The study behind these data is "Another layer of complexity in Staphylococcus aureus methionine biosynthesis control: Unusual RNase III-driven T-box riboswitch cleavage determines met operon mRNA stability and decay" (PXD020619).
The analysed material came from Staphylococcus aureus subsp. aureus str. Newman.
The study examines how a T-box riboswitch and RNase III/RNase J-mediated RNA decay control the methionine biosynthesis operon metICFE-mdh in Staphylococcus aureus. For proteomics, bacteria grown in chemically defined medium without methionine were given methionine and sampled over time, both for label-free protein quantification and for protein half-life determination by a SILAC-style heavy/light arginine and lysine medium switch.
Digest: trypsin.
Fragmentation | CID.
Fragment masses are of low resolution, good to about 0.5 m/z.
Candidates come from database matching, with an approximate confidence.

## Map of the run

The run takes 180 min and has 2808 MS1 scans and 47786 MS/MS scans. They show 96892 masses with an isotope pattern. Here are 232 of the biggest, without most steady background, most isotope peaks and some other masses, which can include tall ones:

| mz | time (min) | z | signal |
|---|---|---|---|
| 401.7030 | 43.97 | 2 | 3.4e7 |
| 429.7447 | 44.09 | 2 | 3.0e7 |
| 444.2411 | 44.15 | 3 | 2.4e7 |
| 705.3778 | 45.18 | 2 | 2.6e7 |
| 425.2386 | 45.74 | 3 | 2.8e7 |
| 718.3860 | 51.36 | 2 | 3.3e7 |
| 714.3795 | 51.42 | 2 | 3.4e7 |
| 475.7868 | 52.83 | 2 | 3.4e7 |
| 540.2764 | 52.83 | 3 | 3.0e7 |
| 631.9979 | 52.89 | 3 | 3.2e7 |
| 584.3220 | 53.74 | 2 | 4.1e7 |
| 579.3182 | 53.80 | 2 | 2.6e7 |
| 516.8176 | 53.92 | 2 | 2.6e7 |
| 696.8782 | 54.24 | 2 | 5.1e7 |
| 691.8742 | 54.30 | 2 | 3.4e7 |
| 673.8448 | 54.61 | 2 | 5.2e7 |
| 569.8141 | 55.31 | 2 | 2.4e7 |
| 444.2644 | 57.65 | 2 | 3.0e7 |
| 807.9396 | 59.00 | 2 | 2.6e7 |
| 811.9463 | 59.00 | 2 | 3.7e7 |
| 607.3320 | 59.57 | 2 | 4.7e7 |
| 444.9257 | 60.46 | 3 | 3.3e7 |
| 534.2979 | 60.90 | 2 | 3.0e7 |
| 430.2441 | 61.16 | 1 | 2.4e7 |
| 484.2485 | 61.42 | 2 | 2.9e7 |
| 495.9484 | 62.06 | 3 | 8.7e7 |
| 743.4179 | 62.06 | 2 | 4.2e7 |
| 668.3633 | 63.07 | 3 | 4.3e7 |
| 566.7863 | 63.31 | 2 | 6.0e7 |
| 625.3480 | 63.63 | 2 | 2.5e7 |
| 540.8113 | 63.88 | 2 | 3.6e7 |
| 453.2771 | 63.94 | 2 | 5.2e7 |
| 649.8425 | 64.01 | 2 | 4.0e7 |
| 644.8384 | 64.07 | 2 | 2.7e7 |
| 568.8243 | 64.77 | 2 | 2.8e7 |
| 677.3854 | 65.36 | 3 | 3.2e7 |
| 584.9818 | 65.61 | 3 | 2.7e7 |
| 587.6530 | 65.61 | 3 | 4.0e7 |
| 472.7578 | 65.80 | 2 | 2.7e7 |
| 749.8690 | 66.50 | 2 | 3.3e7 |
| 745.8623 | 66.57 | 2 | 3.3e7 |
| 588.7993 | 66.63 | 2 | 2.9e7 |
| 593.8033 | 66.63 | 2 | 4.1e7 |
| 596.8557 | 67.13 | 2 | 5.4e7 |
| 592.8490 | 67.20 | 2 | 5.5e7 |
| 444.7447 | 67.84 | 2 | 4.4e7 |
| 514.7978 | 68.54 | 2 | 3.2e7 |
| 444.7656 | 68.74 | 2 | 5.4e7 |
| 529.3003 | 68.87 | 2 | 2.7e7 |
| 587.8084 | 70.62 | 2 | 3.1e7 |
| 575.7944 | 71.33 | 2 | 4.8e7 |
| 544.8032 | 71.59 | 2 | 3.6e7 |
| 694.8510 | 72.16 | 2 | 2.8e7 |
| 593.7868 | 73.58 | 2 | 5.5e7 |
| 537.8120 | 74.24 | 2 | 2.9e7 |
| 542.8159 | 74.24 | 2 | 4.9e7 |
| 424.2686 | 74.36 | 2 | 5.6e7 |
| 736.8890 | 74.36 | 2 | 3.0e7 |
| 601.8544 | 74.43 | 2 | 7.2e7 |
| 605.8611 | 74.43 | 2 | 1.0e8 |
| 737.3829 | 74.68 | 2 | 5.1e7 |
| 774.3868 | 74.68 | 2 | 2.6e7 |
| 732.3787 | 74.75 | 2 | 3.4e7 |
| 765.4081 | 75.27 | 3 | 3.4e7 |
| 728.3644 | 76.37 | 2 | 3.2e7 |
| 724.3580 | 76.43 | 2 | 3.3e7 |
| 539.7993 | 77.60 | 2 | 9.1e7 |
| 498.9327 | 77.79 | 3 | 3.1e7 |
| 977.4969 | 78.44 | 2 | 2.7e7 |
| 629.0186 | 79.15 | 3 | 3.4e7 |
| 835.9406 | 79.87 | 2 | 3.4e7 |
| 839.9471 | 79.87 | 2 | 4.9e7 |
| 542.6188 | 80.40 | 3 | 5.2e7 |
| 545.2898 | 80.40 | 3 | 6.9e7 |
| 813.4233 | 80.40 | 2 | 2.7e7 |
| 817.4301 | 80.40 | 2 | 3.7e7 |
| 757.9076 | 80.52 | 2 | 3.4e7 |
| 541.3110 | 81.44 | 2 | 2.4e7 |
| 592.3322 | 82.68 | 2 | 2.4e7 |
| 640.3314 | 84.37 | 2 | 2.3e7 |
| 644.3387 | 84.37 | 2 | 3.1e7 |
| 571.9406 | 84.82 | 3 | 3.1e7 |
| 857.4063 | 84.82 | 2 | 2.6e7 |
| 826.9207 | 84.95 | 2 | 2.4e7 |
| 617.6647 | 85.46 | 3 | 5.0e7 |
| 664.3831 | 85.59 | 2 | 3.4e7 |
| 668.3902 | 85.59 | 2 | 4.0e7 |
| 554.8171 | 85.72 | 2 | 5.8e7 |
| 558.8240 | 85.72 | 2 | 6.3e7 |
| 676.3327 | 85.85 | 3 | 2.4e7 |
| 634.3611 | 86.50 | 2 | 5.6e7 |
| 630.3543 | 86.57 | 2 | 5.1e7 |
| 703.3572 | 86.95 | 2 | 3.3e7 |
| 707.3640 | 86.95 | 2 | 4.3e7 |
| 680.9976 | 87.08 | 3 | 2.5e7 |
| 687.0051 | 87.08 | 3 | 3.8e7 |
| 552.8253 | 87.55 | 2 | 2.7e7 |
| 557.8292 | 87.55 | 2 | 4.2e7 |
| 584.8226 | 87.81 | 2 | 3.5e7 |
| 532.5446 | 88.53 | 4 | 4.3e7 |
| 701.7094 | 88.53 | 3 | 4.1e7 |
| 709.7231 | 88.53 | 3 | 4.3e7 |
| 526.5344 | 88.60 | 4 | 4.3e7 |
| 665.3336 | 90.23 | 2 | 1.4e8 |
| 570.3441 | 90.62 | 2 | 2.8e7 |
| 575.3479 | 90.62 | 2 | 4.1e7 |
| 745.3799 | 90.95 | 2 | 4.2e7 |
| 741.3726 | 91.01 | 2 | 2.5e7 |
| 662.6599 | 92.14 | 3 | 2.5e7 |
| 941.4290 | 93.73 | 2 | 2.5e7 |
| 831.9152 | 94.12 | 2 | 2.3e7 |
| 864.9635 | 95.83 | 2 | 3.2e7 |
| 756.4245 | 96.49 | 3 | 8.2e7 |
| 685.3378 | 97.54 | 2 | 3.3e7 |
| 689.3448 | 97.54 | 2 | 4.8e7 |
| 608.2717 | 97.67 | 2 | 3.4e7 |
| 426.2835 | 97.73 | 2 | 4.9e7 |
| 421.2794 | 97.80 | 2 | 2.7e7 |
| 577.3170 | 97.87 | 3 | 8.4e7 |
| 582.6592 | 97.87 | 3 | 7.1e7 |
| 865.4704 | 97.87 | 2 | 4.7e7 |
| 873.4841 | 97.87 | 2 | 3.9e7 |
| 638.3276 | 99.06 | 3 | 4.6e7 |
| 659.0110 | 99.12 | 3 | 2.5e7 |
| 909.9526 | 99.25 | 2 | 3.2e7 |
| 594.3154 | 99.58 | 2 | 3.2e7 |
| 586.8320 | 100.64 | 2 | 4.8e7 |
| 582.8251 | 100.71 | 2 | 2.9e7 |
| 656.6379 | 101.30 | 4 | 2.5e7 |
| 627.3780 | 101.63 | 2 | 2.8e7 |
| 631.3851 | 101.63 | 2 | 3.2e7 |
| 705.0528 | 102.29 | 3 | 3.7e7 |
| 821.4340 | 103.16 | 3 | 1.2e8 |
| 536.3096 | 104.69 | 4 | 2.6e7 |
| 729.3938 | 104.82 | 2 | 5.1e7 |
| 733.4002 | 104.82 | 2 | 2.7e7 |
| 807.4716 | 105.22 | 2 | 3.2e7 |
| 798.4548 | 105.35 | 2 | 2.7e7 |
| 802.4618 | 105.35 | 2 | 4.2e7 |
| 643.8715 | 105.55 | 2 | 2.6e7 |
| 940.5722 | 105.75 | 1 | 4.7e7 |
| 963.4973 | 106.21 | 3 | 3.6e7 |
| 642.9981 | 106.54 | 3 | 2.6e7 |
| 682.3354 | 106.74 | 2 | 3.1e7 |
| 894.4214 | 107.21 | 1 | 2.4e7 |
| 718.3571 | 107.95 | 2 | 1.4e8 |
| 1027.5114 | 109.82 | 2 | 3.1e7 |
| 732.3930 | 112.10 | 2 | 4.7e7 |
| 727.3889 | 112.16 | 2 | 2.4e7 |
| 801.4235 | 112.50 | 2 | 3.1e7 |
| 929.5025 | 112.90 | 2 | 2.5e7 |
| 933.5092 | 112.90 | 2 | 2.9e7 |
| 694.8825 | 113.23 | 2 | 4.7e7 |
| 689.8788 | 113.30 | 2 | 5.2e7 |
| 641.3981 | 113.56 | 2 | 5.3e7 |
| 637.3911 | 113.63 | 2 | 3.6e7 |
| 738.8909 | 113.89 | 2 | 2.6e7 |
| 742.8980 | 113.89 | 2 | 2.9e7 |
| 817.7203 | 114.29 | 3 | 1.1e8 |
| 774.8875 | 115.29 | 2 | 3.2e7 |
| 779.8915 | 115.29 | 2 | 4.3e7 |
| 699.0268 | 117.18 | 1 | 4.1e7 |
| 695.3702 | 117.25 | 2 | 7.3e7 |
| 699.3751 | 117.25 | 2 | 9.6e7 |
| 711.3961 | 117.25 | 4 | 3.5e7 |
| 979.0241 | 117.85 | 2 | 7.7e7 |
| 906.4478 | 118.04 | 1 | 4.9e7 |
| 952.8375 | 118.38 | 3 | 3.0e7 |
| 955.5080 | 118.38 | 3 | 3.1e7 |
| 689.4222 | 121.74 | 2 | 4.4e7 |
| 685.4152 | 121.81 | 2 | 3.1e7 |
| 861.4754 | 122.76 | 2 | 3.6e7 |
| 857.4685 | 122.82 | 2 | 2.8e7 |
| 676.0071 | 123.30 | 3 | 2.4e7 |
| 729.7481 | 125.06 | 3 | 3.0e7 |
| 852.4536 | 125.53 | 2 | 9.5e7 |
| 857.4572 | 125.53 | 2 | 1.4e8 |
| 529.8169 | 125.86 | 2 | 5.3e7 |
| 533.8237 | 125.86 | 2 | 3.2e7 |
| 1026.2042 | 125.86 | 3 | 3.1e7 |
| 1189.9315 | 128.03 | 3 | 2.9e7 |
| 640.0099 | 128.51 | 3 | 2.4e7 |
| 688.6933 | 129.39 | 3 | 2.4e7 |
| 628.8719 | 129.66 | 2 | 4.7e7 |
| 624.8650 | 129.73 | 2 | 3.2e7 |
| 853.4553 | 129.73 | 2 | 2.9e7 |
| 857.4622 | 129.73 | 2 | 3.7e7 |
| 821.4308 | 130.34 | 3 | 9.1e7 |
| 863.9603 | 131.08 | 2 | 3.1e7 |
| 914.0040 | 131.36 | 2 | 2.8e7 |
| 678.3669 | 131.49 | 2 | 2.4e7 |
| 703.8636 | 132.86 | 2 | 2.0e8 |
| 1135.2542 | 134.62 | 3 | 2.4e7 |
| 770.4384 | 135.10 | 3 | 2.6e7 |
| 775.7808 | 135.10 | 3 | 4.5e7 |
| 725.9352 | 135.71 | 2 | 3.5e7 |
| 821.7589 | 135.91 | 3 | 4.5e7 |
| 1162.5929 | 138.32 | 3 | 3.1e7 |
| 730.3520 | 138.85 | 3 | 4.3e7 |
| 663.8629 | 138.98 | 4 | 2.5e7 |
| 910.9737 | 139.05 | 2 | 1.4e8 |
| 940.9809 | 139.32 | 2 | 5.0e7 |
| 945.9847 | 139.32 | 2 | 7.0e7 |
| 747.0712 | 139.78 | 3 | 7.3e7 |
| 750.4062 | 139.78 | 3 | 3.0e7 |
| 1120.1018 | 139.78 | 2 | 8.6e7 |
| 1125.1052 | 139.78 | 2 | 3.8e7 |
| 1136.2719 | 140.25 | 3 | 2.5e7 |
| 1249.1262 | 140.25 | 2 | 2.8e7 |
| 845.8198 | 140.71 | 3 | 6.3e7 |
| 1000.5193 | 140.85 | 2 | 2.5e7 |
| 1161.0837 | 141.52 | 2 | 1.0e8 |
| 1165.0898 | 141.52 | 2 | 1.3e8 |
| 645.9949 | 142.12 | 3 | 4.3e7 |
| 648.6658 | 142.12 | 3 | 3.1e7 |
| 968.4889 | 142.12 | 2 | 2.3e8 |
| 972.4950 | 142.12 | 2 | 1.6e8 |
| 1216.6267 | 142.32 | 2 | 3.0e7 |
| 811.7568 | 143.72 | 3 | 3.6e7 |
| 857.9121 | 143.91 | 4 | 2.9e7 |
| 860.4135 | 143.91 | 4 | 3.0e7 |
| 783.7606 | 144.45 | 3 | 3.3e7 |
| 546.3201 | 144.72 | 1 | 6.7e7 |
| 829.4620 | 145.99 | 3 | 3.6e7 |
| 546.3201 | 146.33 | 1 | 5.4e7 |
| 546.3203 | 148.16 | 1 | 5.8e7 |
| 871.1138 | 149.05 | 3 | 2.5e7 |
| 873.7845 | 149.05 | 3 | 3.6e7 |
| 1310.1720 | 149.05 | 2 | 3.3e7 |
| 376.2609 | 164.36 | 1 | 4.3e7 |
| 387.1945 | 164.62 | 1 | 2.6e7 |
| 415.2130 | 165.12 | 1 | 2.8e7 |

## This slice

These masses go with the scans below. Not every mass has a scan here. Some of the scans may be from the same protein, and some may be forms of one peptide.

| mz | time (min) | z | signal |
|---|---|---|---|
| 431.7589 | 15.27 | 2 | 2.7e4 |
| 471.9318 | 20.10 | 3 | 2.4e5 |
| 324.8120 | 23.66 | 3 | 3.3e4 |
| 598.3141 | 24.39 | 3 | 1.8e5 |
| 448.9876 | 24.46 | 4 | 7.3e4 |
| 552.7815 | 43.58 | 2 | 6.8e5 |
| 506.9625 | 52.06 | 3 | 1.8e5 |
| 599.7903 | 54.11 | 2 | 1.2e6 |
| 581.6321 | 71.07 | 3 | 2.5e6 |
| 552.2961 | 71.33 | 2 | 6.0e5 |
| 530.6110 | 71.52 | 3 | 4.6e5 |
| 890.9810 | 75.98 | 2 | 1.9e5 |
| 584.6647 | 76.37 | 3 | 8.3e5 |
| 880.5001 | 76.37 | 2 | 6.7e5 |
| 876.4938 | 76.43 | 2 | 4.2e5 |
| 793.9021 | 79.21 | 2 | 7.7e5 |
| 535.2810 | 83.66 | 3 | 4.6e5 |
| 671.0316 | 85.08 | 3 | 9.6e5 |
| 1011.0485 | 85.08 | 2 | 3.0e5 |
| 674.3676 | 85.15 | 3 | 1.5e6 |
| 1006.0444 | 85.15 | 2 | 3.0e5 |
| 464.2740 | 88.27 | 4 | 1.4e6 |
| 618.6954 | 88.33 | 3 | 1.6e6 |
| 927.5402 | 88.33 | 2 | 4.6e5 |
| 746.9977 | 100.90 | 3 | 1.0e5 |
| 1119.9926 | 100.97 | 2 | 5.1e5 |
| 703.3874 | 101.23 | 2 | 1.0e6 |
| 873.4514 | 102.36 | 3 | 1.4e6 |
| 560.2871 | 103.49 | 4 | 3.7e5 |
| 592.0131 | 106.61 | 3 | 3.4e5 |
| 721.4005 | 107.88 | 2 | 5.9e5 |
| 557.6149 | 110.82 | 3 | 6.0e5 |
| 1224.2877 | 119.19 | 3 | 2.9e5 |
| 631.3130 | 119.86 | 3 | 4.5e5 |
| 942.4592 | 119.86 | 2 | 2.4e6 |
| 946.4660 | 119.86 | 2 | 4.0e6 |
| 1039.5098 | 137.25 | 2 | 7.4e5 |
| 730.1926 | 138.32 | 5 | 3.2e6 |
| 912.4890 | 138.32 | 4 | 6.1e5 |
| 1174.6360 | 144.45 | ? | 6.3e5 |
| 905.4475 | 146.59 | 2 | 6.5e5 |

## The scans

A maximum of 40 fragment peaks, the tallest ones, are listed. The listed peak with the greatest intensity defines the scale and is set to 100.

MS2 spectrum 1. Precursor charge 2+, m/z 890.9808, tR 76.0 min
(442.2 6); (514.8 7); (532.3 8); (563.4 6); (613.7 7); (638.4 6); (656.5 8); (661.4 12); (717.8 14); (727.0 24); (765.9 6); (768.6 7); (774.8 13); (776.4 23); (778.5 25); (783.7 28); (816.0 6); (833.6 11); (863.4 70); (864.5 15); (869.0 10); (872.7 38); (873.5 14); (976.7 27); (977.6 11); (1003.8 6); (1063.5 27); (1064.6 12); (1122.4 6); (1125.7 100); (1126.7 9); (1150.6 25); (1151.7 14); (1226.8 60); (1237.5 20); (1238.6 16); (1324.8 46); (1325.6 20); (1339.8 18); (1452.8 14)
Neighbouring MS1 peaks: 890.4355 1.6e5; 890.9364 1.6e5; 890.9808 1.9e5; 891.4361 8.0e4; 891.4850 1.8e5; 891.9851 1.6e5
Explained peaks: 442.2 is b4; 514.8 is y10 2+; 563.4 is y5; 638.4 is b6-H2O; 656.5 is b6; 727.0 is y14 2+; 776.4 is y15 2+; 778.5 is y8; 833.6 is y16 2+; 1003.8 is b9; 1125.7 is y11; 1126.7 is y11 13C; 1226.8 is y12; 1339.8 is y13; 1452.8 is y14
Plausible peptides: {"DNVLITPHIGSASVTTR": "secure"}
Source protein: D-isomer specific 2-hydroxyacid dehydrogenase (NWMN_0801, A0A0H3KBQ5)

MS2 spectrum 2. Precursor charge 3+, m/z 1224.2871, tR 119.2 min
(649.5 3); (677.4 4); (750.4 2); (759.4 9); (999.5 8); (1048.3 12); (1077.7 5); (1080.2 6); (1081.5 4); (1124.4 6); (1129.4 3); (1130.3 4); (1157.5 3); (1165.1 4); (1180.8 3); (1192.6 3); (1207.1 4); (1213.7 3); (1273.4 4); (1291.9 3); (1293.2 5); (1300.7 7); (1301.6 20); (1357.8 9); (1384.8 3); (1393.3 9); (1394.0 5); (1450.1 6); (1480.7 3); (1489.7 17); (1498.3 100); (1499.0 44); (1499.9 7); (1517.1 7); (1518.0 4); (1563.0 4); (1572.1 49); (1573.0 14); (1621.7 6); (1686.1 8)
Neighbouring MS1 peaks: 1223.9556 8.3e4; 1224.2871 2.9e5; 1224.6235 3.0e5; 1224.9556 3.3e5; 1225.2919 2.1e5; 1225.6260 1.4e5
Explained peaks: 677.4 is b6; 759.4 is y13 2+; 1048.3 is y29 3+; 1077.7 is y9; 1192.6 is y10; 1300.7 is y24 2+; 1498.3 is y28 2+
Plausible peptides: {"SDVEVFPIALGTNAVGGHNLYPNLDEEQGK[+8.0142]DVVR[+10.0083]": "uncertain"}
Source protein: Aldo/keto reductase family protein (NWMN_0572, A0A0H3KB88), if the peptide is right

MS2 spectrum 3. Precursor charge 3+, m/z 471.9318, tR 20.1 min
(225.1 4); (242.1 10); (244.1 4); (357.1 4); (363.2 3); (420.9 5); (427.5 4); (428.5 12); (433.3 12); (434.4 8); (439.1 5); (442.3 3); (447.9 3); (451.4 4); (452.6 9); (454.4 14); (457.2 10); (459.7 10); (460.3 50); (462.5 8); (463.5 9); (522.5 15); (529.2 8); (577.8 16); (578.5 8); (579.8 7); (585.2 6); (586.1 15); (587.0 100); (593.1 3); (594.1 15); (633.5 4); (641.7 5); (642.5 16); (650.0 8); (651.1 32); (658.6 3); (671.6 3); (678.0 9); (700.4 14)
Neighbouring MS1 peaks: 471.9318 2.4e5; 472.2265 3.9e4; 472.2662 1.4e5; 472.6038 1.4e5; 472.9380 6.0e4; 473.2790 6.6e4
Explained peaks: nothing assigned
Plausible peptides: no peptide assigned

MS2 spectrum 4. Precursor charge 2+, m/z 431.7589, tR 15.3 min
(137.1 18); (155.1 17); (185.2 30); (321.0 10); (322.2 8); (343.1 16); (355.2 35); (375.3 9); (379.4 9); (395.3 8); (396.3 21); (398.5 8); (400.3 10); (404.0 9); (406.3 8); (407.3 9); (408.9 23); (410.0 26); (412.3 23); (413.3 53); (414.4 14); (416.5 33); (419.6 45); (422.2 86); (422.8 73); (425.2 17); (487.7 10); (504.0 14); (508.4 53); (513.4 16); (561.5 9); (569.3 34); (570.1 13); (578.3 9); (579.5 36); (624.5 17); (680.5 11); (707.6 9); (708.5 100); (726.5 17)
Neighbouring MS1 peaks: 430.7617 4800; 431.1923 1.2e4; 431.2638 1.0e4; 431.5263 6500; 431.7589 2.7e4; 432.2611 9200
Explained peaks: 137.1 is y1-H2O; 155.1 is y1; 355.2 is y3; 379.4 is b3; 422.8 is prec-H2O 2+; 508.4 is b4; 561.5 is b5-H2O; 579.5 is b5; 680.5 is a6; 708.5 is b6
Plausible peptides: {"R[+10.0083]IVEAEK[+8.0142]": "probable"}
Source protein: D-isomer specific 2-hydroxyacid dehydrogenase (NWMN_0801, A0A0H3KBQ5)

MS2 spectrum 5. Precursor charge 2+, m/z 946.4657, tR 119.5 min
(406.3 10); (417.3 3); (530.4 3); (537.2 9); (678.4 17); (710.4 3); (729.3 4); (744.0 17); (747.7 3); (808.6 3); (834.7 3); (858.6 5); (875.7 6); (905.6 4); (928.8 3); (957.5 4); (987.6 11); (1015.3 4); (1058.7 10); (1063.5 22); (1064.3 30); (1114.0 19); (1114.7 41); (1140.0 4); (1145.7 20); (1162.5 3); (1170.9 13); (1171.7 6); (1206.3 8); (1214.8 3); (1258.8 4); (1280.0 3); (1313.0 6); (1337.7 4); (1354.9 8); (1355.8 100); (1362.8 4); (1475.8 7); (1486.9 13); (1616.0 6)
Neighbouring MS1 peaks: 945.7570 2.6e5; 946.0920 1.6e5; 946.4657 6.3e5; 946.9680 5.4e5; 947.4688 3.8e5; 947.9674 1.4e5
Explained peaks: 406.3 is b3; 417.3 is y3; 530.4 is y4; 537.2 is b4; 678.4 is y12 2+; 744.0 is y13 2+; 747.7 is b6; 808.6 is y14 2+; 834.7 is b7; 858.6 is y7; 905.6 is b8; 987.6 is y8; 1058.7 is y9; 1145.7 is y10; 1258.8 is y11; 1337.7 is y12-H2O; 1355.8 is y12; 1362.8 is b12; 1475.8 is b13; 1486.9 is y13; 1616.0 is y14
Plausible peptides: {"IYEMPLSAEEQALFDK[+8.0142]": "secure"}
Source protein: L-lactate dehydrogenase 2 (ldh2, A6QK89)

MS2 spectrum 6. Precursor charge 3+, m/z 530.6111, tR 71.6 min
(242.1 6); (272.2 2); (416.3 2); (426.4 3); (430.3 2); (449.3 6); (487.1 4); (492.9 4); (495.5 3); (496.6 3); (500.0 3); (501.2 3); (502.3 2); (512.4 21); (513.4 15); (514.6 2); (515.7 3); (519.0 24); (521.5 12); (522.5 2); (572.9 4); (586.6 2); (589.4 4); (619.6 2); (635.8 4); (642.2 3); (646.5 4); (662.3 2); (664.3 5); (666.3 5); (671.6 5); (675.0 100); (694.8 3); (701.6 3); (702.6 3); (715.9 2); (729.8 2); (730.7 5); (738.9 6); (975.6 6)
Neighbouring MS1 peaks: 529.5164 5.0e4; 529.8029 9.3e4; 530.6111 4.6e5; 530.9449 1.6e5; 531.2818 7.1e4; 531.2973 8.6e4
Explained peaks: 242.1 is b2; 272.2 is y2-NH3; 426.4 is y3; 501.2 is b9 2+; 515.7 is y8 2+; 572.9 is y9 2+; 589.4 is y4; 646.5 is y10 2+; 675.0 is y11 2+; 738.9 is y12 2+
Plausible peptides: {"LQGFNTNILYHNR": "secure"}
Source protein: D-isomer specific 2-hydroxyacid dehydrogenase (NWMN_0801, A0A0H3KBQ5)

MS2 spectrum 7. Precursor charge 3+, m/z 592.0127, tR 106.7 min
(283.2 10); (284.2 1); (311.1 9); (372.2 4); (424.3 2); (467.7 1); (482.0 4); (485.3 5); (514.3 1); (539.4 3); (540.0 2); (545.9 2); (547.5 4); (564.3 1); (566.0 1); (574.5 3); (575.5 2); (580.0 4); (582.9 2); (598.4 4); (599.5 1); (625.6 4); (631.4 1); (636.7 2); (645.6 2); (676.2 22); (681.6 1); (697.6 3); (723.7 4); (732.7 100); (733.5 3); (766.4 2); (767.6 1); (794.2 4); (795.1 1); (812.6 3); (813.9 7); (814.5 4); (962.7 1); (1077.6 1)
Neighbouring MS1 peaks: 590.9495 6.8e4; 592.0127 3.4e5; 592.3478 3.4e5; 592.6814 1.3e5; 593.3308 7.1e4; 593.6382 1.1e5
Explained peaks: 283.2 is a2; 311.1 is b2; 372.2 is y4; 424.3 is b3; 482.0 is b8 2+; 485.3 is y5; 539.4 is b9 2+; 547.5 is y11 2+; 580.0 is b10-H2O 2+; 598.4 is y6; 599.5 is y6 13C; 625.6 is y12 2+; 645.6 is b11 2+; 676.2 is y13 2+; 697.6 is y7; 732.7 is y14 2+; 812.6 is y8; 813.9 is y15 2+; 1077.6 is b9
Plausible peptides: {"FYLTRPAIDVIIPGAK": "secure"}
Source protein: Aldo/keto reductase family protein (NWMN_0572, A0A0H3KB88)

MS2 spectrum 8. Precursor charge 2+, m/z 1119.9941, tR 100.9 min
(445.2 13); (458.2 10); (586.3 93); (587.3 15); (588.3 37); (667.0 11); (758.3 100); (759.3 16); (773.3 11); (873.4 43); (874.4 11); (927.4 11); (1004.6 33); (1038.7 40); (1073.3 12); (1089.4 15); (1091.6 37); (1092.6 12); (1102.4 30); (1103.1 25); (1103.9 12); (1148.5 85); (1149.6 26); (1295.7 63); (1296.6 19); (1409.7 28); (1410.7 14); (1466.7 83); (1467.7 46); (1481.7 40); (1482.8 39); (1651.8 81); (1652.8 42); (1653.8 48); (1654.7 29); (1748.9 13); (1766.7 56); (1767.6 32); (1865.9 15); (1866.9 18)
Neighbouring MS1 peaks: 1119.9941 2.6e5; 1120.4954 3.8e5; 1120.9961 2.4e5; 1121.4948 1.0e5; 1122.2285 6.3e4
Explained peaks: 445.2 is a4; 458.2 is y4; 586.3 is y6; 587.3 is y6 13C; 588.3 is b5; 758.3 is y8; 759.3 is y8 13C; 773.3 is b7; 873.4 is y9; 874.4 is y9 13C; 927.4 is b9-NH3; 1004.6 is y10; 1038.7 is y21 2+; 1091.6 is y11 or b10; 1148.5 is y12; 1149.6 is y12 13C; 1295.7 is y13; 1296.6 is y13 13C; 1409.7 is y14; 1410.7 is y14 13C; 1466.7 is y15; 1467.7 is y15 13C; 1481.7 is b14; 1482.8 is b14 13C; 1651.8 is y17; 1652.8 is y17 13C; 1653.8 is b16; 1654.7 is b16 13C; 1748.9 is y18-H2O; 1766.7 is y18; 1767.6 is y18 13C; 1865.9 is y19; 1866.9 is y19 13C
Plausible peptides: {"YPLVDGQGNFGSMDGDGAAAMR[+10.0083]": "secure"}
Source protein: DNA gyrase subunit A (gyrA, P20831)

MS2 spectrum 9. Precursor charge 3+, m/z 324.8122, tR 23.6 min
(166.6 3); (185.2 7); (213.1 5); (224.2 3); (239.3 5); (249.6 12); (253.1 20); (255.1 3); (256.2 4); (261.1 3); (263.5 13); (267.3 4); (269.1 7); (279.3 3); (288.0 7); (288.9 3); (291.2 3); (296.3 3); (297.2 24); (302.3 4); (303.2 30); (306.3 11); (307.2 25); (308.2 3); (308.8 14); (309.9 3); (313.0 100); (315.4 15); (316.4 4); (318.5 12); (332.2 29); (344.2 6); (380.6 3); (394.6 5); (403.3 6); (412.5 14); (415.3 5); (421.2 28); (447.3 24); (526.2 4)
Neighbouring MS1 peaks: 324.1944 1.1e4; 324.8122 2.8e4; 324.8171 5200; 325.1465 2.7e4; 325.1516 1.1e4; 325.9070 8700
Explained peaks: 185.2 is y1; 263.5 is b4 2+; 269.1 is b2; 332.2 is y2; 421.2 is y6 2+; 447.3 is y3; 526.2 is b4
Plausible peptides: {"MHEQDFR[+10.0083]": "secure"}
Source protein: Uncharacterized protein (NWMN_0647, A0A0H3K6N5)

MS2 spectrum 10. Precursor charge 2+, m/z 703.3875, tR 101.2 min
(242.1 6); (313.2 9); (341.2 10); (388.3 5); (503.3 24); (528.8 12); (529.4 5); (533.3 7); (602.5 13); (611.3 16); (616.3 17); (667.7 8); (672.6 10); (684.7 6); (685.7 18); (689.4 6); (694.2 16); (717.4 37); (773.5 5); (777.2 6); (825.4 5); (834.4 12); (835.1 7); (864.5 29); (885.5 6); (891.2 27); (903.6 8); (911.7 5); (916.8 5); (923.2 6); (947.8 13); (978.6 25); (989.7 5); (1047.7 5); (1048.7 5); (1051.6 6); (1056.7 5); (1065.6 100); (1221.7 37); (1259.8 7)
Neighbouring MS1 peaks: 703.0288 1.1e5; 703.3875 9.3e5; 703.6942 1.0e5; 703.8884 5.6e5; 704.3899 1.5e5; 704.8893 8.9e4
Explained peaks: 242.1 is b3; 313.2 is a4; 341.2 is b4; 388.3 is y3; 503.3 is y4; 533.3 is y9 2+; 602.5 is y11-H2O 2+; 611.3 is y11 2+; 616.3 is y5; 672.6 is b7-NH3; 689.4 is b7; 694.2 is prec-H2O 2+; 717.4 is y6; 773.5 is b8-NH3; 864.5 is y7; 885.5 is b9-H2O; 903.6 is b9; 978.6 is y8; 1047.7 is y9-H2O; 1065.6 is y9; 1221.7 is y11; 1259.8 is b12
Plausible peptides: {"AIGVSNFTLDQLK": "secure"}
Source protein: Aldo/keto reductase family protein (NWMN_0572, A0A0H3KB88)

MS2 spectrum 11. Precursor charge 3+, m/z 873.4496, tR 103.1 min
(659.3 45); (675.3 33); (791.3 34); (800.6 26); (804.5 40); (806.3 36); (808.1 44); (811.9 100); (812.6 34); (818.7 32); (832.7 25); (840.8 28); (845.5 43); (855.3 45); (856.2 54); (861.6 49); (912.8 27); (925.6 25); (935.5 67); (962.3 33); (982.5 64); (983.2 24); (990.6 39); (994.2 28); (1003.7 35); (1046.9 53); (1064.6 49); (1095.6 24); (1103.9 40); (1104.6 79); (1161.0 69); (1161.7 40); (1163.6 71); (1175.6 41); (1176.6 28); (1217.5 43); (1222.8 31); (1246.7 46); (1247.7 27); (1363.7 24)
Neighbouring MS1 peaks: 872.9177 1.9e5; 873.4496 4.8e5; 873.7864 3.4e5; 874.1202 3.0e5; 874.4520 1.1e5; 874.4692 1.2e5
Explained peaks: 818.7 is y15 2+ or b15 2+; 925.6 is y17 2+; 982.5 is y9 or b9; 1046.9 is y19 2+; 1095.6 is b10; 1103.9 is y20 2+; 1161.0 is y21 2+; 1217.5 is y22 2+
Plausible peptides: {"AILNNENNVLNVSIQLDGQYGGHK[+8.0142]": "probable"}
Source protein: L-lactate dehydrogenase 2 (ldh2, A6QK89)

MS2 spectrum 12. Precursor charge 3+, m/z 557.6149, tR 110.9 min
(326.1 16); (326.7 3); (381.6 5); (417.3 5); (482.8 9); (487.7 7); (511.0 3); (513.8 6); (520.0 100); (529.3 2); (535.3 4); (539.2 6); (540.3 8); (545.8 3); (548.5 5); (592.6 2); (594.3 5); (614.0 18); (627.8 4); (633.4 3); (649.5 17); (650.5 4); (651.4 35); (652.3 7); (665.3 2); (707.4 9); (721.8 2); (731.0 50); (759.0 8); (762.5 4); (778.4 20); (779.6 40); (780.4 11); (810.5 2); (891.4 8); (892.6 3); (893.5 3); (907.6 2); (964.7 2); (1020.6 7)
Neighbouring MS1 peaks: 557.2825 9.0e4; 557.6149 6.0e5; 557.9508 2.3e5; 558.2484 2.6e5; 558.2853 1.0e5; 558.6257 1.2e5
Explained peaks: 326.1 is b5 2+ or y5 2+; 511.0 is b9 2+; 594.3 is y4; 649.5 is y11 2+; 651.4 is y5; 652.3 is y5 13C; 779.6 is b6; 780.4 is b6 13C; 907.6 is b8; 1020.6 is b9
Plausible peptides: {"M[+15.9949]LLLYEAGIGTC[+57.0215]WK": "secure"}
Source protein: Nitroreductase family protein (NWMN_0773, A0A0H3KBN0)

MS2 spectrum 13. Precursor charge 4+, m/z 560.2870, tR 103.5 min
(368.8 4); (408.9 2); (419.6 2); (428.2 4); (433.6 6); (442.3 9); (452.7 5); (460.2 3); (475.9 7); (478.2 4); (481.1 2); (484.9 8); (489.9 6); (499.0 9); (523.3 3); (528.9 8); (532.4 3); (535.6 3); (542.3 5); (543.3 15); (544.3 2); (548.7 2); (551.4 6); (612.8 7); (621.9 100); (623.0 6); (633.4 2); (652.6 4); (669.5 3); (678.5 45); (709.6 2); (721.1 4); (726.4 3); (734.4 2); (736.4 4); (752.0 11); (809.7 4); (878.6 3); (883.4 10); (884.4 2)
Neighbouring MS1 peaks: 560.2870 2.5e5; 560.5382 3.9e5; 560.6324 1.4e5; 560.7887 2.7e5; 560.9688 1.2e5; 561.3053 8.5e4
Explained peaks: 442.3 is b7 2+; 499.0 is b8 2+; 523.3 is y4; 528.9 is y9 2+; 621.9 is y11 2+; 678.5 is y12 2+; 736.4 is b6; 752.0 is y13 2+; 883.4 is b7; 884.4 is b7 13C
Plausible peptides: {"LNHQQDFIDATFTALK[+8.0142]SDR[+10.0083]": "probable"}
Source protein: Uncharacterized protein (NWMN_0647, A0A0H3K6N5)

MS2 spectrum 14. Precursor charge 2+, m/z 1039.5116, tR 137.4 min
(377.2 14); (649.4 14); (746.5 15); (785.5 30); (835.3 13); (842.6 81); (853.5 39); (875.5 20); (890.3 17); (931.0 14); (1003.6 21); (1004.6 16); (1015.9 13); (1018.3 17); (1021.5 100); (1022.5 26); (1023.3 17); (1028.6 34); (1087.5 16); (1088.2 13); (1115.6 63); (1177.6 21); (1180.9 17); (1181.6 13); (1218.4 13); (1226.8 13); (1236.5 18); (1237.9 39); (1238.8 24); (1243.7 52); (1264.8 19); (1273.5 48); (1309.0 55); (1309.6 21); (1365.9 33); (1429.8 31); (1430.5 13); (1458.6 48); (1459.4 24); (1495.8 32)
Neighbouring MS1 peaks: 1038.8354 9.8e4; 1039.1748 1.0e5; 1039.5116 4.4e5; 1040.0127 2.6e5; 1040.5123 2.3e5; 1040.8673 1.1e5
Explained peaks: 649.4 is b6; 785.5 is y7; 835.3 is b7; 842.6 is y8; 1028.6 is y9; 1115.6 is y10; 1236.5 is b10; 1243.7 is y11; 1429.8 is y12
Plausible peptides: {"YVEADAWQSWGPYLLSGK[+8.0142]": "probable"}
Source protein: D-isomer specific 2-hydroxyacid dehydrogenase (NWMN_0801, A0A0H3KBQ5)

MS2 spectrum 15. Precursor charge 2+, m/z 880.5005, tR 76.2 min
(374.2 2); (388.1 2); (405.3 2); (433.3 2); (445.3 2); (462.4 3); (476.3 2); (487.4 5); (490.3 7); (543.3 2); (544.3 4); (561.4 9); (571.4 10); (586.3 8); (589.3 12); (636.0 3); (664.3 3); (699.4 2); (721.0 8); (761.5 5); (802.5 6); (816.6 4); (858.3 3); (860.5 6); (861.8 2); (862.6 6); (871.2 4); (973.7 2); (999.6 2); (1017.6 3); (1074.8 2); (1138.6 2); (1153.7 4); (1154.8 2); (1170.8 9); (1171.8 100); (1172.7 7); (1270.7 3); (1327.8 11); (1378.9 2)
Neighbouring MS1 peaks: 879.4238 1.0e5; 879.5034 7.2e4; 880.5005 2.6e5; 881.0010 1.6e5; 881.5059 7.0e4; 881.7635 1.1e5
Explained peaks: 433.3 is b4; 462.4 is a5; 487.4 is y9 2+; 490.3 is b5; 561.4 is a6; 571.4 is b6-H2O; 586.3 is y11 2+; 589.3 is b6; 636.0 is y12 2+; 721.0 is y14 2+; 761.5 is y7; 802.5 is y15 2+; 860.5 is y8; 999.6 is b10; 1074.8 is y10; 1153.7 is y11-H2O; 1154.8 is y11-H2O 13C; 1171.8 is y11; 1172.7 is y11 13C; 1270.7 is y12; 1327.8 is y13; 1378.9 is b13
Plausible peptides: {"GVYLGVPTLVNQHGAVK[+8.0142]": "secure"}
Source protein: L-lactate dehydrogenase 2 (ldh2, A6QK89)

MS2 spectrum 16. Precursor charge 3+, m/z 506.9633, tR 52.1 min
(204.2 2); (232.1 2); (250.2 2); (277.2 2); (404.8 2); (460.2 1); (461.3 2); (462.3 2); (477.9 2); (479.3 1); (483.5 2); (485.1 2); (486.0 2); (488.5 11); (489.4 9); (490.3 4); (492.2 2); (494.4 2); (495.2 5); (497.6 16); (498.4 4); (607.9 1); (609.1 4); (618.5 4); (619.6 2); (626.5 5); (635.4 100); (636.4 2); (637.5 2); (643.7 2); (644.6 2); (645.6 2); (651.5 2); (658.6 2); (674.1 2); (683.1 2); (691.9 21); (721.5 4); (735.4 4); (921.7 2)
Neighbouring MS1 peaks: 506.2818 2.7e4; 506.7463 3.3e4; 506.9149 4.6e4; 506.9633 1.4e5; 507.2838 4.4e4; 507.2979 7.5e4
Explained peaks: 462.3 is b4; 626.5 is y10-H2O 2+; 635.4 is y10 2+; 691.9 is y11 2+
Plausible peptides: {"K[+8.0142]IPDK[+8.0142]FYQQLSK[+8.0142]": "secure"}
Source protein: D-isomer specific 2-hydroxyacid dehydrogenase (NWMN_0801, A0A0H3KBQ5)

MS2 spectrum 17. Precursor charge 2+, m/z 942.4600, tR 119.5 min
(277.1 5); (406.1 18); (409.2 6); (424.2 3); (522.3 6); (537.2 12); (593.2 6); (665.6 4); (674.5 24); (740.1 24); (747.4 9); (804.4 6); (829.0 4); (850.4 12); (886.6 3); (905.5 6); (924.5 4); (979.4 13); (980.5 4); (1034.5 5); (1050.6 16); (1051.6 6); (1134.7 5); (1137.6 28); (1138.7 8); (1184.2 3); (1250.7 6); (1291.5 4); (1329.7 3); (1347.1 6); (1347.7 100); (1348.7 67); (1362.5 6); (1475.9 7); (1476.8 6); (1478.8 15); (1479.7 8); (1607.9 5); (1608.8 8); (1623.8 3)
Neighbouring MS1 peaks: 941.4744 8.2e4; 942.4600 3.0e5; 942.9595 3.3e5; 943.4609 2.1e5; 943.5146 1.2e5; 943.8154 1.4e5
Relative to scan 5, this peptide measures about 8.01 Da lighter. Shared peaks include that scan's b3, b4, b6, b8, b12 and b13. Moved by the same mass: that scan's y3 to 409.2, y4 to 522.3, y7 to 850.4, y8 to 979.4, y9 to 1050.6.
Explained peaks: 277.1 is b2; 406.1 is b3; 409.2 is y3; 522.3 is y4; 537.2 is b4; 593.2 is y5; 674.5 is y12 2+; 740.1 is y13 2+; 747.4 is b6; 804.4 is y14 2+; 850.4 is y7; 905.5 is b8; 979.4 is y8; 980.5 is y8 13C; 1034.5 is b9; 1050.6 is y9; 1051.6 is y9 13C; 1137.6 is y10; 1138.7 is y10 13C; 1250.7 is y11; 1291.5 is b11; 1329.7 is y12-H2O; 1347.7 is y12; 1348.7 is y12 13C; 1362.5 is b12; 1475.9 is b13; 1476.8 is b13 13C; 1478.8 is y13; 1479.7 is y13 13C; 1607.9 is y14
Plausible peptides: {"IYEMPLSAEEQALFDK": "secure"}
Source protein: L-lactate dehydrogenase 2 (ldh2, A6QK89)

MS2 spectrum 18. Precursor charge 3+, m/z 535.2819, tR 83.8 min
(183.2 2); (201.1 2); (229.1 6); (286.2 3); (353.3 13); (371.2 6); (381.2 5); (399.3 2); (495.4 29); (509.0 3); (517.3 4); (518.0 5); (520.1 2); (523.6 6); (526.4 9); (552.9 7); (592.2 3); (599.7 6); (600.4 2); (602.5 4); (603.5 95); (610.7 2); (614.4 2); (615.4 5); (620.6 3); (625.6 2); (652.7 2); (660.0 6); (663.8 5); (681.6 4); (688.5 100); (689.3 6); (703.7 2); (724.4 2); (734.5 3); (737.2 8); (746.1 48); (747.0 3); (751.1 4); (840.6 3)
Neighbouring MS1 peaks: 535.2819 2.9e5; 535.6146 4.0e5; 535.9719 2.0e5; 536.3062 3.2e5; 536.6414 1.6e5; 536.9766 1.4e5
Explained peaks: 201.1 is a2; 229.1 is b2; 286.2 is b3; 381.2 is b4-H2O; 399.3 is b4; 495.4 is y8 2+; 552.9 is y9 2+; 603.5 is y10 2+; 660.0 is y11 2+; 688.5 is y12 2+; 737.2 is y13-H2O 2+; 746.1 is y13 2+
Plausible peptides: {"IDGITDLRDETSLR": "probable"}
Source protein: DNA gyrase subunit A (gyrA, P20831)

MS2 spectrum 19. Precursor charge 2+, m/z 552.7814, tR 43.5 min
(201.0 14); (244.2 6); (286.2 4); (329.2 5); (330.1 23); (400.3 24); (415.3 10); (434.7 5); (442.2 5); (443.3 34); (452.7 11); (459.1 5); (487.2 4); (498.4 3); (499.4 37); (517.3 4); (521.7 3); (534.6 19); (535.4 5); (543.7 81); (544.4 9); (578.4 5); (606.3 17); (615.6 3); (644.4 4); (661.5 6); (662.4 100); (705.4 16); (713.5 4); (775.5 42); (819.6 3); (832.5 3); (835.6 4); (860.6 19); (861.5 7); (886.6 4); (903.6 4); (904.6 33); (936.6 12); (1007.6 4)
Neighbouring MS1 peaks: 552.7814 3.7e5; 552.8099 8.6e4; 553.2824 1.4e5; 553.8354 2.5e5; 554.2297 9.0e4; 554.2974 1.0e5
Explained peaks: 201.0 is b2; 286.2 is y2; 330.1 is b3; 400.3 is y3; 415.3 is a4; 443.3 is b4; 452.7 is y7 2+; 499.4 is y4; 517.3 is y8 2+; 543.7 is prec-H2O 2+; 578.4 is a5; 606.3 is b5; 644.4 is y5-H2O; 662.4 is y5; 705.4 is b6; 775.5 is y6; 819.6 is b7; 886.6 is y7-H2O; 904.6 is y7
Plausible peptides: {"AEEIYVNTR[+10.0083]": "secure"}
Source protein: L-lactate dehydrogenase 2 (ldh2, A6QK89)

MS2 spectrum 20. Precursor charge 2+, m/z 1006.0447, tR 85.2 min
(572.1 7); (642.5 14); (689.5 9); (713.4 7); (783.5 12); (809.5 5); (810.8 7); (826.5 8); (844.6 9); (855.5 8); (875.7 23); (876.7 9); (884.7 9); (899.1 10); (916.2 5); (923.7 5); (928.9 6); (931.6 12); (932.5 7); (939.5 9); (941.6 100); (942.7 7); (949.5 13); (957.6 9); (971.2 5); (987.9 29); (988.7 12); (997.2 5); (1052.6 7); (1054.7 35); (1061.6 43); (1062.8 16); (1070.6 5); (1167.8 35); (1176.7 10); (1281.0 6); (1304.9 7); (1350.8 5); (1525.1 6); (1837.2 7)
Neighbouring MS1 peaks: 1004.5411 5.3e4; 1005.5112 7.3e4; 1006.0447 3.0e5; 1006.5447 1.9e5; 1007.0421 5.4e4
Explained peaks: 689.5 is y13-H2O 2+; 713.4 is b7-H2O; 783.5 is y7; 826.5 is b8-H2O; 844.6 is b8; 855.5 is y16 2+; 884.7 is y8; 899.1 is y17 2+; 923.7 is y9-H2O; 939.5 is b9-H2O; 941.6 is y9; 942.7 is y9 13C; 949.5 is y18 2+; 957.6 is b9; 997.2 is prec-H2O 2+; 1052.6 is b10-H2O; 1054.7 is y10; 1070.6 is b10; 1167.8 is y11; 1281.0 is y12; 1525.1 is y14; 1837.2 is b18
Plausible peptides: {"LTSGQEDILIGTSHASLIR": "secure"}
Source protein: DNA gyrase subunit A (gyrA, P20831)

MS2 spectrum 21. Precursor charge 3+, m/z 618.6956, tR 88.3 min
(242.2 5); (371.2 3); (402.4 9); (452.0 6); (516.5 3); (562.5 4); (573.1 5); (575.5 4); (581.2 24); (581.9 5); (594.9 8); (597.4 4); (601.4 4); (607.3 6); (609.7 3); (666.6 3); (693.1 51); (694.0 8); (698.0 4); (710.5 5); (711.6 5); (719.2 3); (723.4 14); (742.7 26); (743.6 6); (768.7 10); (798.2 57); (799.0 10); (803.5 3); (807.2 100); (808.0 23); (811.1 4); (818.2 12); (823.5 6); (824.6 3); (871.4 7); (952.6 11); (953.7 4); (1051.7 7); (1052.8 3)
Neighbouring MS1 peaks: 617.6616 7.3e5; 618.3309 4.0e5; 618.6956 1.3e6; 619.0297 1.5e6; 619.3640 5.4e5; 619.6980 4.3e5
Explained peaks: 242.2 is b2; 371.2 is b3; 402.4 is b7 2+; 452.0 is b8 2+; 516.5 is b9 2+; 573.1 is b10 2+; 581.2 is y15 3+; 594.9 is y10 2+; 597.4 is y5; 666.6 is b6; 693.1 is y12 2+; 710.5 is y6; 742.7 is y13 2+; 798.2 is y14-H2O 2+; 803.5 is b7; 807.2 is y14 2+; 811.1 is b14 2+; 823.5 is y7; 824.6 is y7 13C; 952.6 is y8; 953.7 is y8 13C; 1051.7 is y9; 1052.8 is y9 13C
Plausible peptides: {"LKEVPVHVELISYISK": "secure"}
Source protein: Uncharacterized protein (NWMN_0647, A0A0H3K6N5)

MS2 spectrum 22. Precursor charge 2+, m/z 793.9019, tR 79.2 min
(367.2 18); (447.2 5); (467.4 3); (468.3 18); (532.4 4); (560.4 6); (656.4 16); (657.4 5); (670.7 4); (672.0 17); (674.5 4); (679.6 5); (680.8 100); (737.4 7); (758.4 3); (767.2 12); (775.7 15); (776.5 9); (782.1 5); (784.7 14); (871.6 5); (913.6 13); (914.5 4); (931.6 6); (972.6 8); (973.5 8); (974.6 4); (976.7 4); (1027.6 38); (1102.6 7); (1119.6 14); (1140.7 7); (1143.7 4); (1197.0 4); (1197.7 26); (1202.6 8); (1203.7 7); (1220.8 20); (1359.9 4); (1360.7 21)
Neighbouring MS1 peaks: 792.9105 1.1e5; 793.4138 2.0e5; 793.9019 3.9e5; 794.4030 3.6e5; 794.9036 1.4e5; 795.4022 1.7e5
Explained peaks: 367.2 is y3; 447.2 is b4; 468.3 is y4; 532.4 is a5; 560.4 is b5; 656.4 is y6; 672.0 is y12-H2O 2+; 674.5 is b6; 680.8 is y12 2+; 737.4 is y13 2+; 913.6 is y8 or b8-H2O; 931.6 is b8; 1027.6 is y9; 1102.6 is b10-NH3; 1119.6 is b10; 1140.7 is y10; 1197.7 is y11; 1202.6 is b11-H2O; 1220.8 is b11; 1360.7 is y12
Plausible peptides: {"ILYGLNEQGMTPDK[+8.0142]": "secure"}
Source protein: DNA gyrase subunit A (gyrA, P20831)

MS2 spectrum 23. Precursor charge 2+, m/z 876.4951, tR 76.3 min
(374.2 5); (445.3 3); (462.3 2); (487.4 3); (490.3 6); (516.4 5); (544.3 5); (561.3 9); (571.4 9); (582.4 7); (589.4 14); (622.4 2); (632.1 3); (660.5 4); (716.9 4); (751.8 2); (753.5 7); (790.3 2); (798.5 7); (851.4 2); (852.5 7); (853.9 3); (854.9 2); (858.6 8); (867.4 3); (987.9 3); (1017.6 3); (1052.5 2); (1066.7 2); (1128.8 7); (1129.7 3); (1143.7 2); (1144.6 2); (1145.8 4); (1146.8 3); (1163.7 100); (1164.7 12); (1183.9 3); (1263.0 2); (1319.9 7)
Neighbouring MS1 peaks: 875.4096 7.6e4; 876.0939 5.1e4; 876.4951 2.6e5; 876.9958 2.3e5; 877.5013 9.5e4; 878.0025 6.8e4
Against scan 15, the neutral mass is about 8.01 Da lighter. The peaks in common include scan 15's b5 and b6. Shifted by that mass, divided by the ion's charge: that scan's y7 to 753.5, y8 to 852.5, y10 to 1066.7, y11 to 1163.7, y11 2+ to 582.4.
Explained peaks: 374.2 is y4; 462.3 is a5; 490.3 is b5; 561.3 is a6; 571.4 is b6-H2O; 582.4 is y11 2+; 589.4 is b6; 622.4 is y6-NH3; 632.1 is y12 2+; 660.5 is y13 2+; 753.5 is y7; 798.5 is y15 2+; 852.5 is y8; 1066.7 is y10; 1145.8 is y11-H2O; 1146.8 is y11-H2O 13C; 1163.7 is y11; 1164.7 is y11 13C; 1319.9 is y13
Plausible peptides: {"GVYLGVPTLVNQHGAVK": "secure"}
Source protein: L-lactate dehydrogenase 2 (ldh2, A6QK89)

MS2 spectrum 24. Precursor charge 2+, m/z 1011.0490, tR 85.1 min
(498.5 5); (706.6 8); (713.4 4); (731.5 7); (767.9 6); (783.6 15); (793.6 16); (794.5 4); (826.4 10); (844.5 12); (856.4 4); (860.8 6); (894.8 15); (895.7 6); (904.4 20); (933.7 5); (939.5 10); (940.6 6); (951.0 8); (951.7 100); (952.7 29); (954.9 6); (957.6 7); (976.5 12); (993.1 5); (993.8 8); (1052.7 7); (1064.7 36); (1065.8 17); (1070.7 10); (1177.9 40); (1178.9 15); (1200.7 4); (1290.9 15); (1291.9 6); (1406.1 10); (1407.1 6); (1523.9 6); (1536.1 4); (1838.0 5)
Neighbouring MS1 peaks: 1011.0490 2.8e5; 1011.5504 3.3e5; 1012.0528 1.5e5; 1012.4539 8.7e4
Against scan 20, the neutral mass is about 10.01 Da heavier. The peaks in common include scan 20's b8, b9 and b10. Moved by the same mass: scan 20's y7 to 793.6, y8 to 894.8, y9 to 951.7, y10 to 1064.7, y11 to 1177.9.
Explained peaks: 498.5 is y4; 706.6 is y6; 713.4 is b7-H2O; 731.5 is b7; 793.6 is y7; 794.5 is y7 13C; 826.4 is b8-H2O; 844.5 is b8; 860.8 is y16 2+; 894.8 is y8; 895.7 is y8 13C; 904.4 is y17 2+; 933.7 is y9-H2O; 939.5 is b9-H2O; 951.7 is y9; 952.7 is y9 13C; 954.9 is y18 2+; 957.6 is b9; 1052.7 is b10-H2O; 1064.7 is y10; 1065.8 is y10 13C; 1070.7 is b10; 1177.9 is y11; 1178.9 is y11 13C; 1290.9 is y12; 1291.9 is y12 13C; 1406.1 is y13; 1407.1 is y13 13C; 1523.9 is b15
Plausible peptides: {"LTSGQEDILIGTSHASLIR[+10.0083]": "secure"}
Source protein: DNA gyrase subunit A (gyrA, P20831)

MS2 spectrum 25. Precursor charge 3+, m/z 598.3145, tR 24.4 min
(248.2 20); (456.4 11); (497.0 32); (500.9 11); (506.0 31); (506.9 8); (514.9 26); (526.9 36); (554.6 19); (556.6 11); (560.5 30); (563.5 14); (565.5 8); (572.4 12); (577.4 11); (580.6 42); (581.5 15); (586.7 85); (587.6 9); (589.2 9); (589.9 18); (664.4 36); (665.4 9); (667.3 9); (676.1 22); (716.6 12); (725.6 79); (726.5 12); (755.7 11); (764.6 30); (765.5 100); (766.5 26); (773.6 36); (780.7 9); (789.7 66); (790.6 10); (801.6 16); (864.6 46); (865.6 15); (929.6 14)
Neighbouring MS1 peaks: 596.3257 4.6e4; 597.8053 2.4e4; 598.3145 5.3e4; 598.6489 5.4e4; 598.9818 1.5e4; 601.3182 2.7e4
Explained peaks: 248.2 is y2; 456.4 is b8-H2O 2+; 497.0 is y9 2+; 506.0 is b9-H2O 2+; 514.9 is b9 2+; 526.9 is y14 3+; 554.6 is y10 2+; 560.5 is y15 3+; 565.5 is b10 2+; 572.4 is b5; 664.4 is y6; 665.4 is y6 13C; 676.1 is y12 2+; 716.6 is y13-H2O 2+; 725.6 is y13 2+; 764.6 is b14-H2O 2+; 765.5 is y7; 766.5 is y7 13C; 773.6 is b14 2+; 789.7 is y14 2+; 801.6 is b7; 864.6 is y8; 865.6 is y8 13C; 929.6 is b8
Plausible peptides: {"NTKVENDKVTTSVETK": "secure"}
Source protein: Lytic regulatory protein (NWMN_2051, A0A0H3KE71)

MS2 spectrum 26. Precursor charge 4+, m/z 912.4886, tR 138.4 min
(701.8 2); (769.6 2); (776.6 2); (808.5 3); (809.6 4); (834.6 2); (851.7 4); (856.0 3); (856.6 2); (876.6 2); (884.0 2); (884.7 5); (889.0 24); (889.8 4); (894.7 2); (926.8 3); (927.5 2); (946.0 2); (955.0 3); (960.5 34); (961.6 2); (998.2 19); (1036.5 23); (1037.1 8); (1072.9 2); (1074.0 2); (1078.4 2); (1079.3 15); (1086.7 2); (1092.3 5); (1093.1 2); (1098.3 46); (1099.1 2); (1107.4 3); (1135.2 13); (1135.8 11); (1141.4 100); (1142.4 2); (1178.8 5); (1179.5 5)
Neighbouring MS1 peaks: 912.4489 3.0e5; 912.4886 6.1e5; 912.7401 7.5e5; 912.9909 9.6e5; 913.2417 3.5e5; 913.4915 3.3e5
Explained peaks: 808.5 is y7; 889.0 is y24 3+; 894.7 is b16 2+; 960.5 is y26 3+; 998.2 is y27 3+; 1036.5 is y28 3+; 1079.3 is y29 3+; 1098.3 is y30 3+; 1107.4 is y10; 1141.4 is y31 3+; 1178.8 is y32 3+
Plausible peptides: {"ILEGQDITLPELGR[+10.0083]ELENITGHTIADSTGEIK[+8.0142]R[+10.0083]": "secure"}
Source protein: Uncharacterized protein (NWMN_0647, A0A0H3K6N5)

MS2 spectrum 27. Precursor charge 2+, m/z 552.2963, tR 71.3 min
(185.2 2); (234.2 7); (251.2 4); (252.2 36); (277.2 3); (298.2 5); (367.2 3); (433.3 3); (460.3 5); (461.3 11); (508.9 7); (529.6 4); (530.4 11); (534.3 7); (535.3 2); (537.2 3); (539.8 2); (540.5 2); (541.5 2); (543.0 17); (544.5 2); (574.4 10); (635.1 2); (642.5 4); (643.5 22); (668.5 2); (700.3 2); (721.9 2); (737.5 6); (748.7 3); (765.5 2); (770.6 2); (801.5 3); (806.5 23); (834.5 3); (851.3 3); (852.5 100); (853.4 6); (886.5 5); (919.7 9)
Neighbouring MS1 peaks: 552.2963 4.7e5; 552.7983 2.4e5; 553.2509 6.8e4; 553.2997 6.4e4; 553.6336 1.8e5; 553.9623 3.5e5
Explained peaks: 185.2 is b2; 234.2 is y2-H2O; 252.2 is y2; 298.2 is b3; 367.2 is y3; 433.3 is a4; 460.3 is y7 2+; 461.3 is b4; 508.9 is y8 2+; 530.4 is y4; 543.0 is prec-H2O 2+; 574.4 is b5; 643.5 is y5; 737.5 is b6; 806.5 is y6; 834.5 is b7-H2O; 852.5 is b7; 853.4 is b7 13C; 919.7 is y7
Plausible peptides: {"SPLYIYDPK[+8.0142]": "secure"}
Source protein: Nitroreductase family protein (NWMN_0773, A0A0H3KBN0)

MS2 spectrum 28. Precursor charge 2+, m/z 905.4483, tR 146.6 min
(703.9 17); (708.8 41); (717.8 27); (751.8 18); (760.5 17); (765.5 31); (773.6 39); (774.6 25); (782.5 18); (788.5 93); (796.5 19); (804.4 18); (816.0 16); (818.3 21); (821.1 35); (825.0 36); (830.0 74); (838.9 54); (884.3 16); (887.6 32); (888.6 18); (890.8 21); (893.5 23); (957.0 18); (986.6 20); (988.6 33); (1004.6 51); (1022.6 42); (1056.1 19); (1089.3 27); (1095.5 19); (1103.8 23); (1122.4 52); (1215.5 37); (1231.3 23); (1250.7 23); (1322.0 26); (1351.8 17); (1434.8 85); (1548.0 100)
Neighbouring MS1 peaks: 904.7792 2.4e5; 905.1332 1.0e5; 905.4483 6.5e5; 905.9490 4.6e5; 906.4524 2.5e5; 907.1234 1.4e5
Explained peaks: 788.5 is y6; 804.4 is b7-H2O; 988.6 is y8; 1022.6 is b9; 1103.8 is y9; 1250.7 is y10; 1351.8 is y11; 1434.8 is b12; 1548.0 is b13
Plausible peptides: {"TLEDTFDSIK[+8.0142]YLLED": "secure"}
Source protein: L-lactate dehydrogenase 2 (ldh2, A6QK89)

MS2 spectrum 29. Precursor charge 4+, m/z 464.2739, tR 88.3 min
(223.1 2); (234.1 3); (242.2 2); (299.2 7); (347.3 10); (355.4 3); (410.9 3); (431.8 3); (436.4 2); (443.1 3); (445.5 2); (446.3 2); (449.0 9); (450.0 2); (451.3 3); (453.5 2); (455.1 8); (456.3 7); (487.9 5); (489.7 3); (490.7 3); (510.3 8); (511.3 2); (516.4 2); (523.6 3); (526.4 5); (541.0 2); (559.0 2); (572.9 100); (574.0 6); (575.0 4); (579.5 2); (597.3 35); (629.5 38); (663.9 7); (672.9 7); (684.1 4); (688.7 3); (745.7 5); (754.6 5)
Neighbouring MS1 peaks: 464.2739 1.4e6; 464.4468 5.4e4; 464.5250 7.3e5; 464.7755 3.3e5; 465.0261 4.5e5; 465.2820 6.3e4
Same neutral mass as scan 21, at another charge and at about the same time. Shared peaks include scan 21's b2, b10 2+ and y5.
Explained peaks: 234.1 is y2; 242.2 is b2; 347.3 is y3; 449.0 is b12 3+; 510.3 is y4; 511.3 is y4 13C; 526.4 is y9 2+; 572.9 is b10 2+; 597.3 is y5; 629.5 is b11 2+; 672.9 is b12 2+; 754.6 is b13 2+
Plausible peptides: {"LKEVPVHVELISYISK": "secure"}
Source protein: Uncharacterized protein (NWMN_0647, A0A0H3K6N5)

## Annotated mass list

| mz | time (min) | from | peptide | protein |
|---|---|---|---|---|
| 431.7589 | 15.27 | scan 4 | R[+10.0083]IVEAEK[+8.0142] | D-isomer specific 2-hydroxyacid dehydrogenase (A0A0H3KBQ5) |
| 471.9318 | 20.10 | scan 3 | unknown | - |
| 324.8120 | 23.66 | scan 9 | MHEQDFR[+10.0083] | Uncharacterized protein (A0A0H3K6N5) |
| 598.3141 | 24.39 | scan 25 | NTKVENDKVTTSVETK | Lytic regulatory protein (A0A0H3KE71) |
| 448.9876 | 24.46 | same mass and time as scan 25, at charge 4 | NTKVENDKVTTSVETK | Lytic regulatory protein (A0A0H3KE71) |
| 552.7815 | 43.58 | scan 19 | AEEIYVNTR[+10.0083] | ldh2 |
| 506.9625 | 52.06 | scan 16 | K[+8.0142]IPDK[+8.0142]FYQQLSK[+8.0142] | D-isomer specific 2-hydroxyacid dehydrogenase (A0A0H3KBQ5) |
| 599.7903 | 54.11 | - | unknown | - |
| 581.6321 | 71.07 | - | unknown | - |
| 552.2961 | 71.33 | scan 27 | SPLYIYDPK[+8.0142] | Nitroreductase family protein (A0A0H3KBN0) |
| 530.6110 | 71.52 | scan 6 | LQGFNTNILYHNR | D-isomer specific 2-hydroxyacid dehydrogenase (A0A0H3KBQ5) |
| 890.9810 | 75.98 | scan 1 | DNVLITPHIGSASVTTR | D-isomer specific 2-hydroxyacid dehydrogenase (A0A0H3KBQ5) |
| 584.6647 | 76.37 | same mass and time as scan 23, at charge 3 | GVYLGVPTLVNQHGAVK | ldh2 |
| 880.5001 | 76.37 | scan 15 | GVYLGVPTLVNQHGAVK[+8.0142] | ldh2 |
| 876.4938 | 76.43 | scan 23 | GVYLGVPTLVNQHGAVK | ldh2 |
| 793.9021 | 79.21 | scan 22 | ILYGLNEQGMTPDK[+8.0142] | gyrA |
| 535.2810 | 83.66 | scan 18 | IDGITDLRDETSLR | gyrA |
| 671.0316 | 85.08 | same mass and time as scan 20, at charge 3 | LTSGQEDILIGTSHASLIR | gyrA |
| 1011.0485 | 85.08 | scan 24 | LTSGQEDILIGTSHASLIR[+10.0083] | gyrA |
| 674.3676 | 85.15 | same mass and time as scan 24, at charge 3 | LTSGQEDILIGTSHASLIR[+10.0083] | gyrA |
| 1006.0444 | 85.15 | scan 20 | LTSGQEDILIGTSHASLIR | gyrA |
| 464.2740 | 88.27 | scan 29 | LKEVPVHVELISYISK | Uncharacterized protein (A0A0H3K6N5) |
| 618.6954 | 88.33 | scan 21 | LKEVPVHVELISYISK | Uncharacterized protein (A0A0H3K6N5) |
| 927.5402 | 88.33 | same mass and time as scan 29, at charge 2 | LKEVPVHVELISYISK | Uncharacterized protein (A0A0H3K6N5) |
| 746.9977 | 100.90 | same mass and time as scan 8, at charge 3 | YPLVDGQGNFGSMDGDGAAAMR[+10.0083] | gyrA |
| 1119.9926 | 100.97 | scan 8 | YPLVDGQGNFGSMDGDGAAAMR[+10.0083] | gyrA |
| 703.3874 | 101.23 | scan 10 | AIGVSNFTLDQLK | Aldo/keto reductase family protein (A0A0H3KB88) |
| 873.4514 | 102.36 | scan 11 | AILNNENNVLNVSIQLDGQYGGHK[+8.0142] | ldh2 |
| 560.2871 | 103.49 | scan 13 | LNHQQDFIDATFTALK[+8.0142]SDR[+10.0083] | Uncharacterized protein (A0A0H3K6N5) |
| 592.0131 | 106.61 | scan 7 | FYLTRPAIDVIIPGAK | Aldo/keto reductase family protein (A0A0H3KB88) |
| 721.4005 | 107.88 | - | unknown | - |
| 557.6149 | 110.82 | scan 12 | M[+15.9949]LLLYEAGIGTC[+57.0215]WK | Nitroreductase family protein (A0A0H3KBN0) |
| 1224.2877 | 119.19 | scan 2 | SDVEVFPIALGTNAVGGHNLYPNLDEEQGK[+8.0142]DVVR[+10.0083] (uncertain) | Aldo/keto reductase family protein (A0A0H3KB88), if the peptide is right |
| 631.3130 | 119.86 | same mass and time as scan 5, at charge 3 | IYEMPLSAEEQALFDK[+8.0142] | ldh2 |
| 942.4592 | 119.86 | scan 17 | IYEMPLSAEEQALFDK | ldh2 |
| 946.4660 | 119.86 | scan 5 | IYEMPLSAEEQALFDK[+8.0142] | ldh2 |
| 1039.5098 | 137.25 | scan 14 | YVEADAWQSWGPYLLSGK[+8.0142] | D-isomer specific 2-hydroxyacid dehydrogenase (A0A0H3KBQ5) |
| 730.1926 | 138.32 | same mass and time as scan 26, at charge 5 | ILEGQDITLPELGR[+10.0083]ELENITGHTIADSTGEIK[+8.0142]R[+10.0083] | Uncharacterized protein (A0A0H3K6N5) |
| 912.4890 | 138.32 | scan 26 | ILEGQDITLPELGR[+10.0083]ELENITGHTIADSTGEIK[+8.0142]R[+10.0083] | Uncharacterized protein (A0A0H3K6N5) |
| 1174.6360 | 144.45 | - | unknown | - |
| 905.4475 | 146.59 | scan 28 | TLEDTFDSIK[+8.0142]YLLED | ldh2 |

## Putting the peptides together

- Scans 1, 4, 6, 14 and 16: 5 peptides of D-isomer specific 2-hydroxyacid dehydrogenase (NWMN_0801, A0A0H3KBQ5). These scans cover residues 9-20, 118-142, 165-177 and 278-294 of its 319 residues.
- Scans 5, 11, 15, 17, 19, 23 and 28: 5 peptides of L-lactate dehydrogenase 2 (ldh2, A6QK89). These scans cover residues 210-218, 245-301 and 305-319 of its 319 residues.
- Scans 7 and 10: 2 peptides of Aldo/keto reductase family protein (NWMN_0572, A0A0H3KB88). These scans cover residues 153-165 and 265-280 of its 312 residues. Scan 2 may belong here too.
- Scans 8, 18, 20, 22 and 24: 4 peptides of DNA gyrase subunit A (gyrA, P20831). These scans cover residues 49-62, 101-122, 286-299 and 656-674 of its 889 residues.
- Scans 9, 13, 21, 26 and 29: 4 peptides of Uncharacterized protein (NWMN_0647, A0A0H3K6N5). These scans cover residues 1-40, 61-79 and 82-97 of its 99 residues.
- Scans 12 and 27: 2 peptides of Nitroreductase family protein (NWMN_0773, A0A0H3KBN0). These scans cover residues 117-139 of its 179 residues.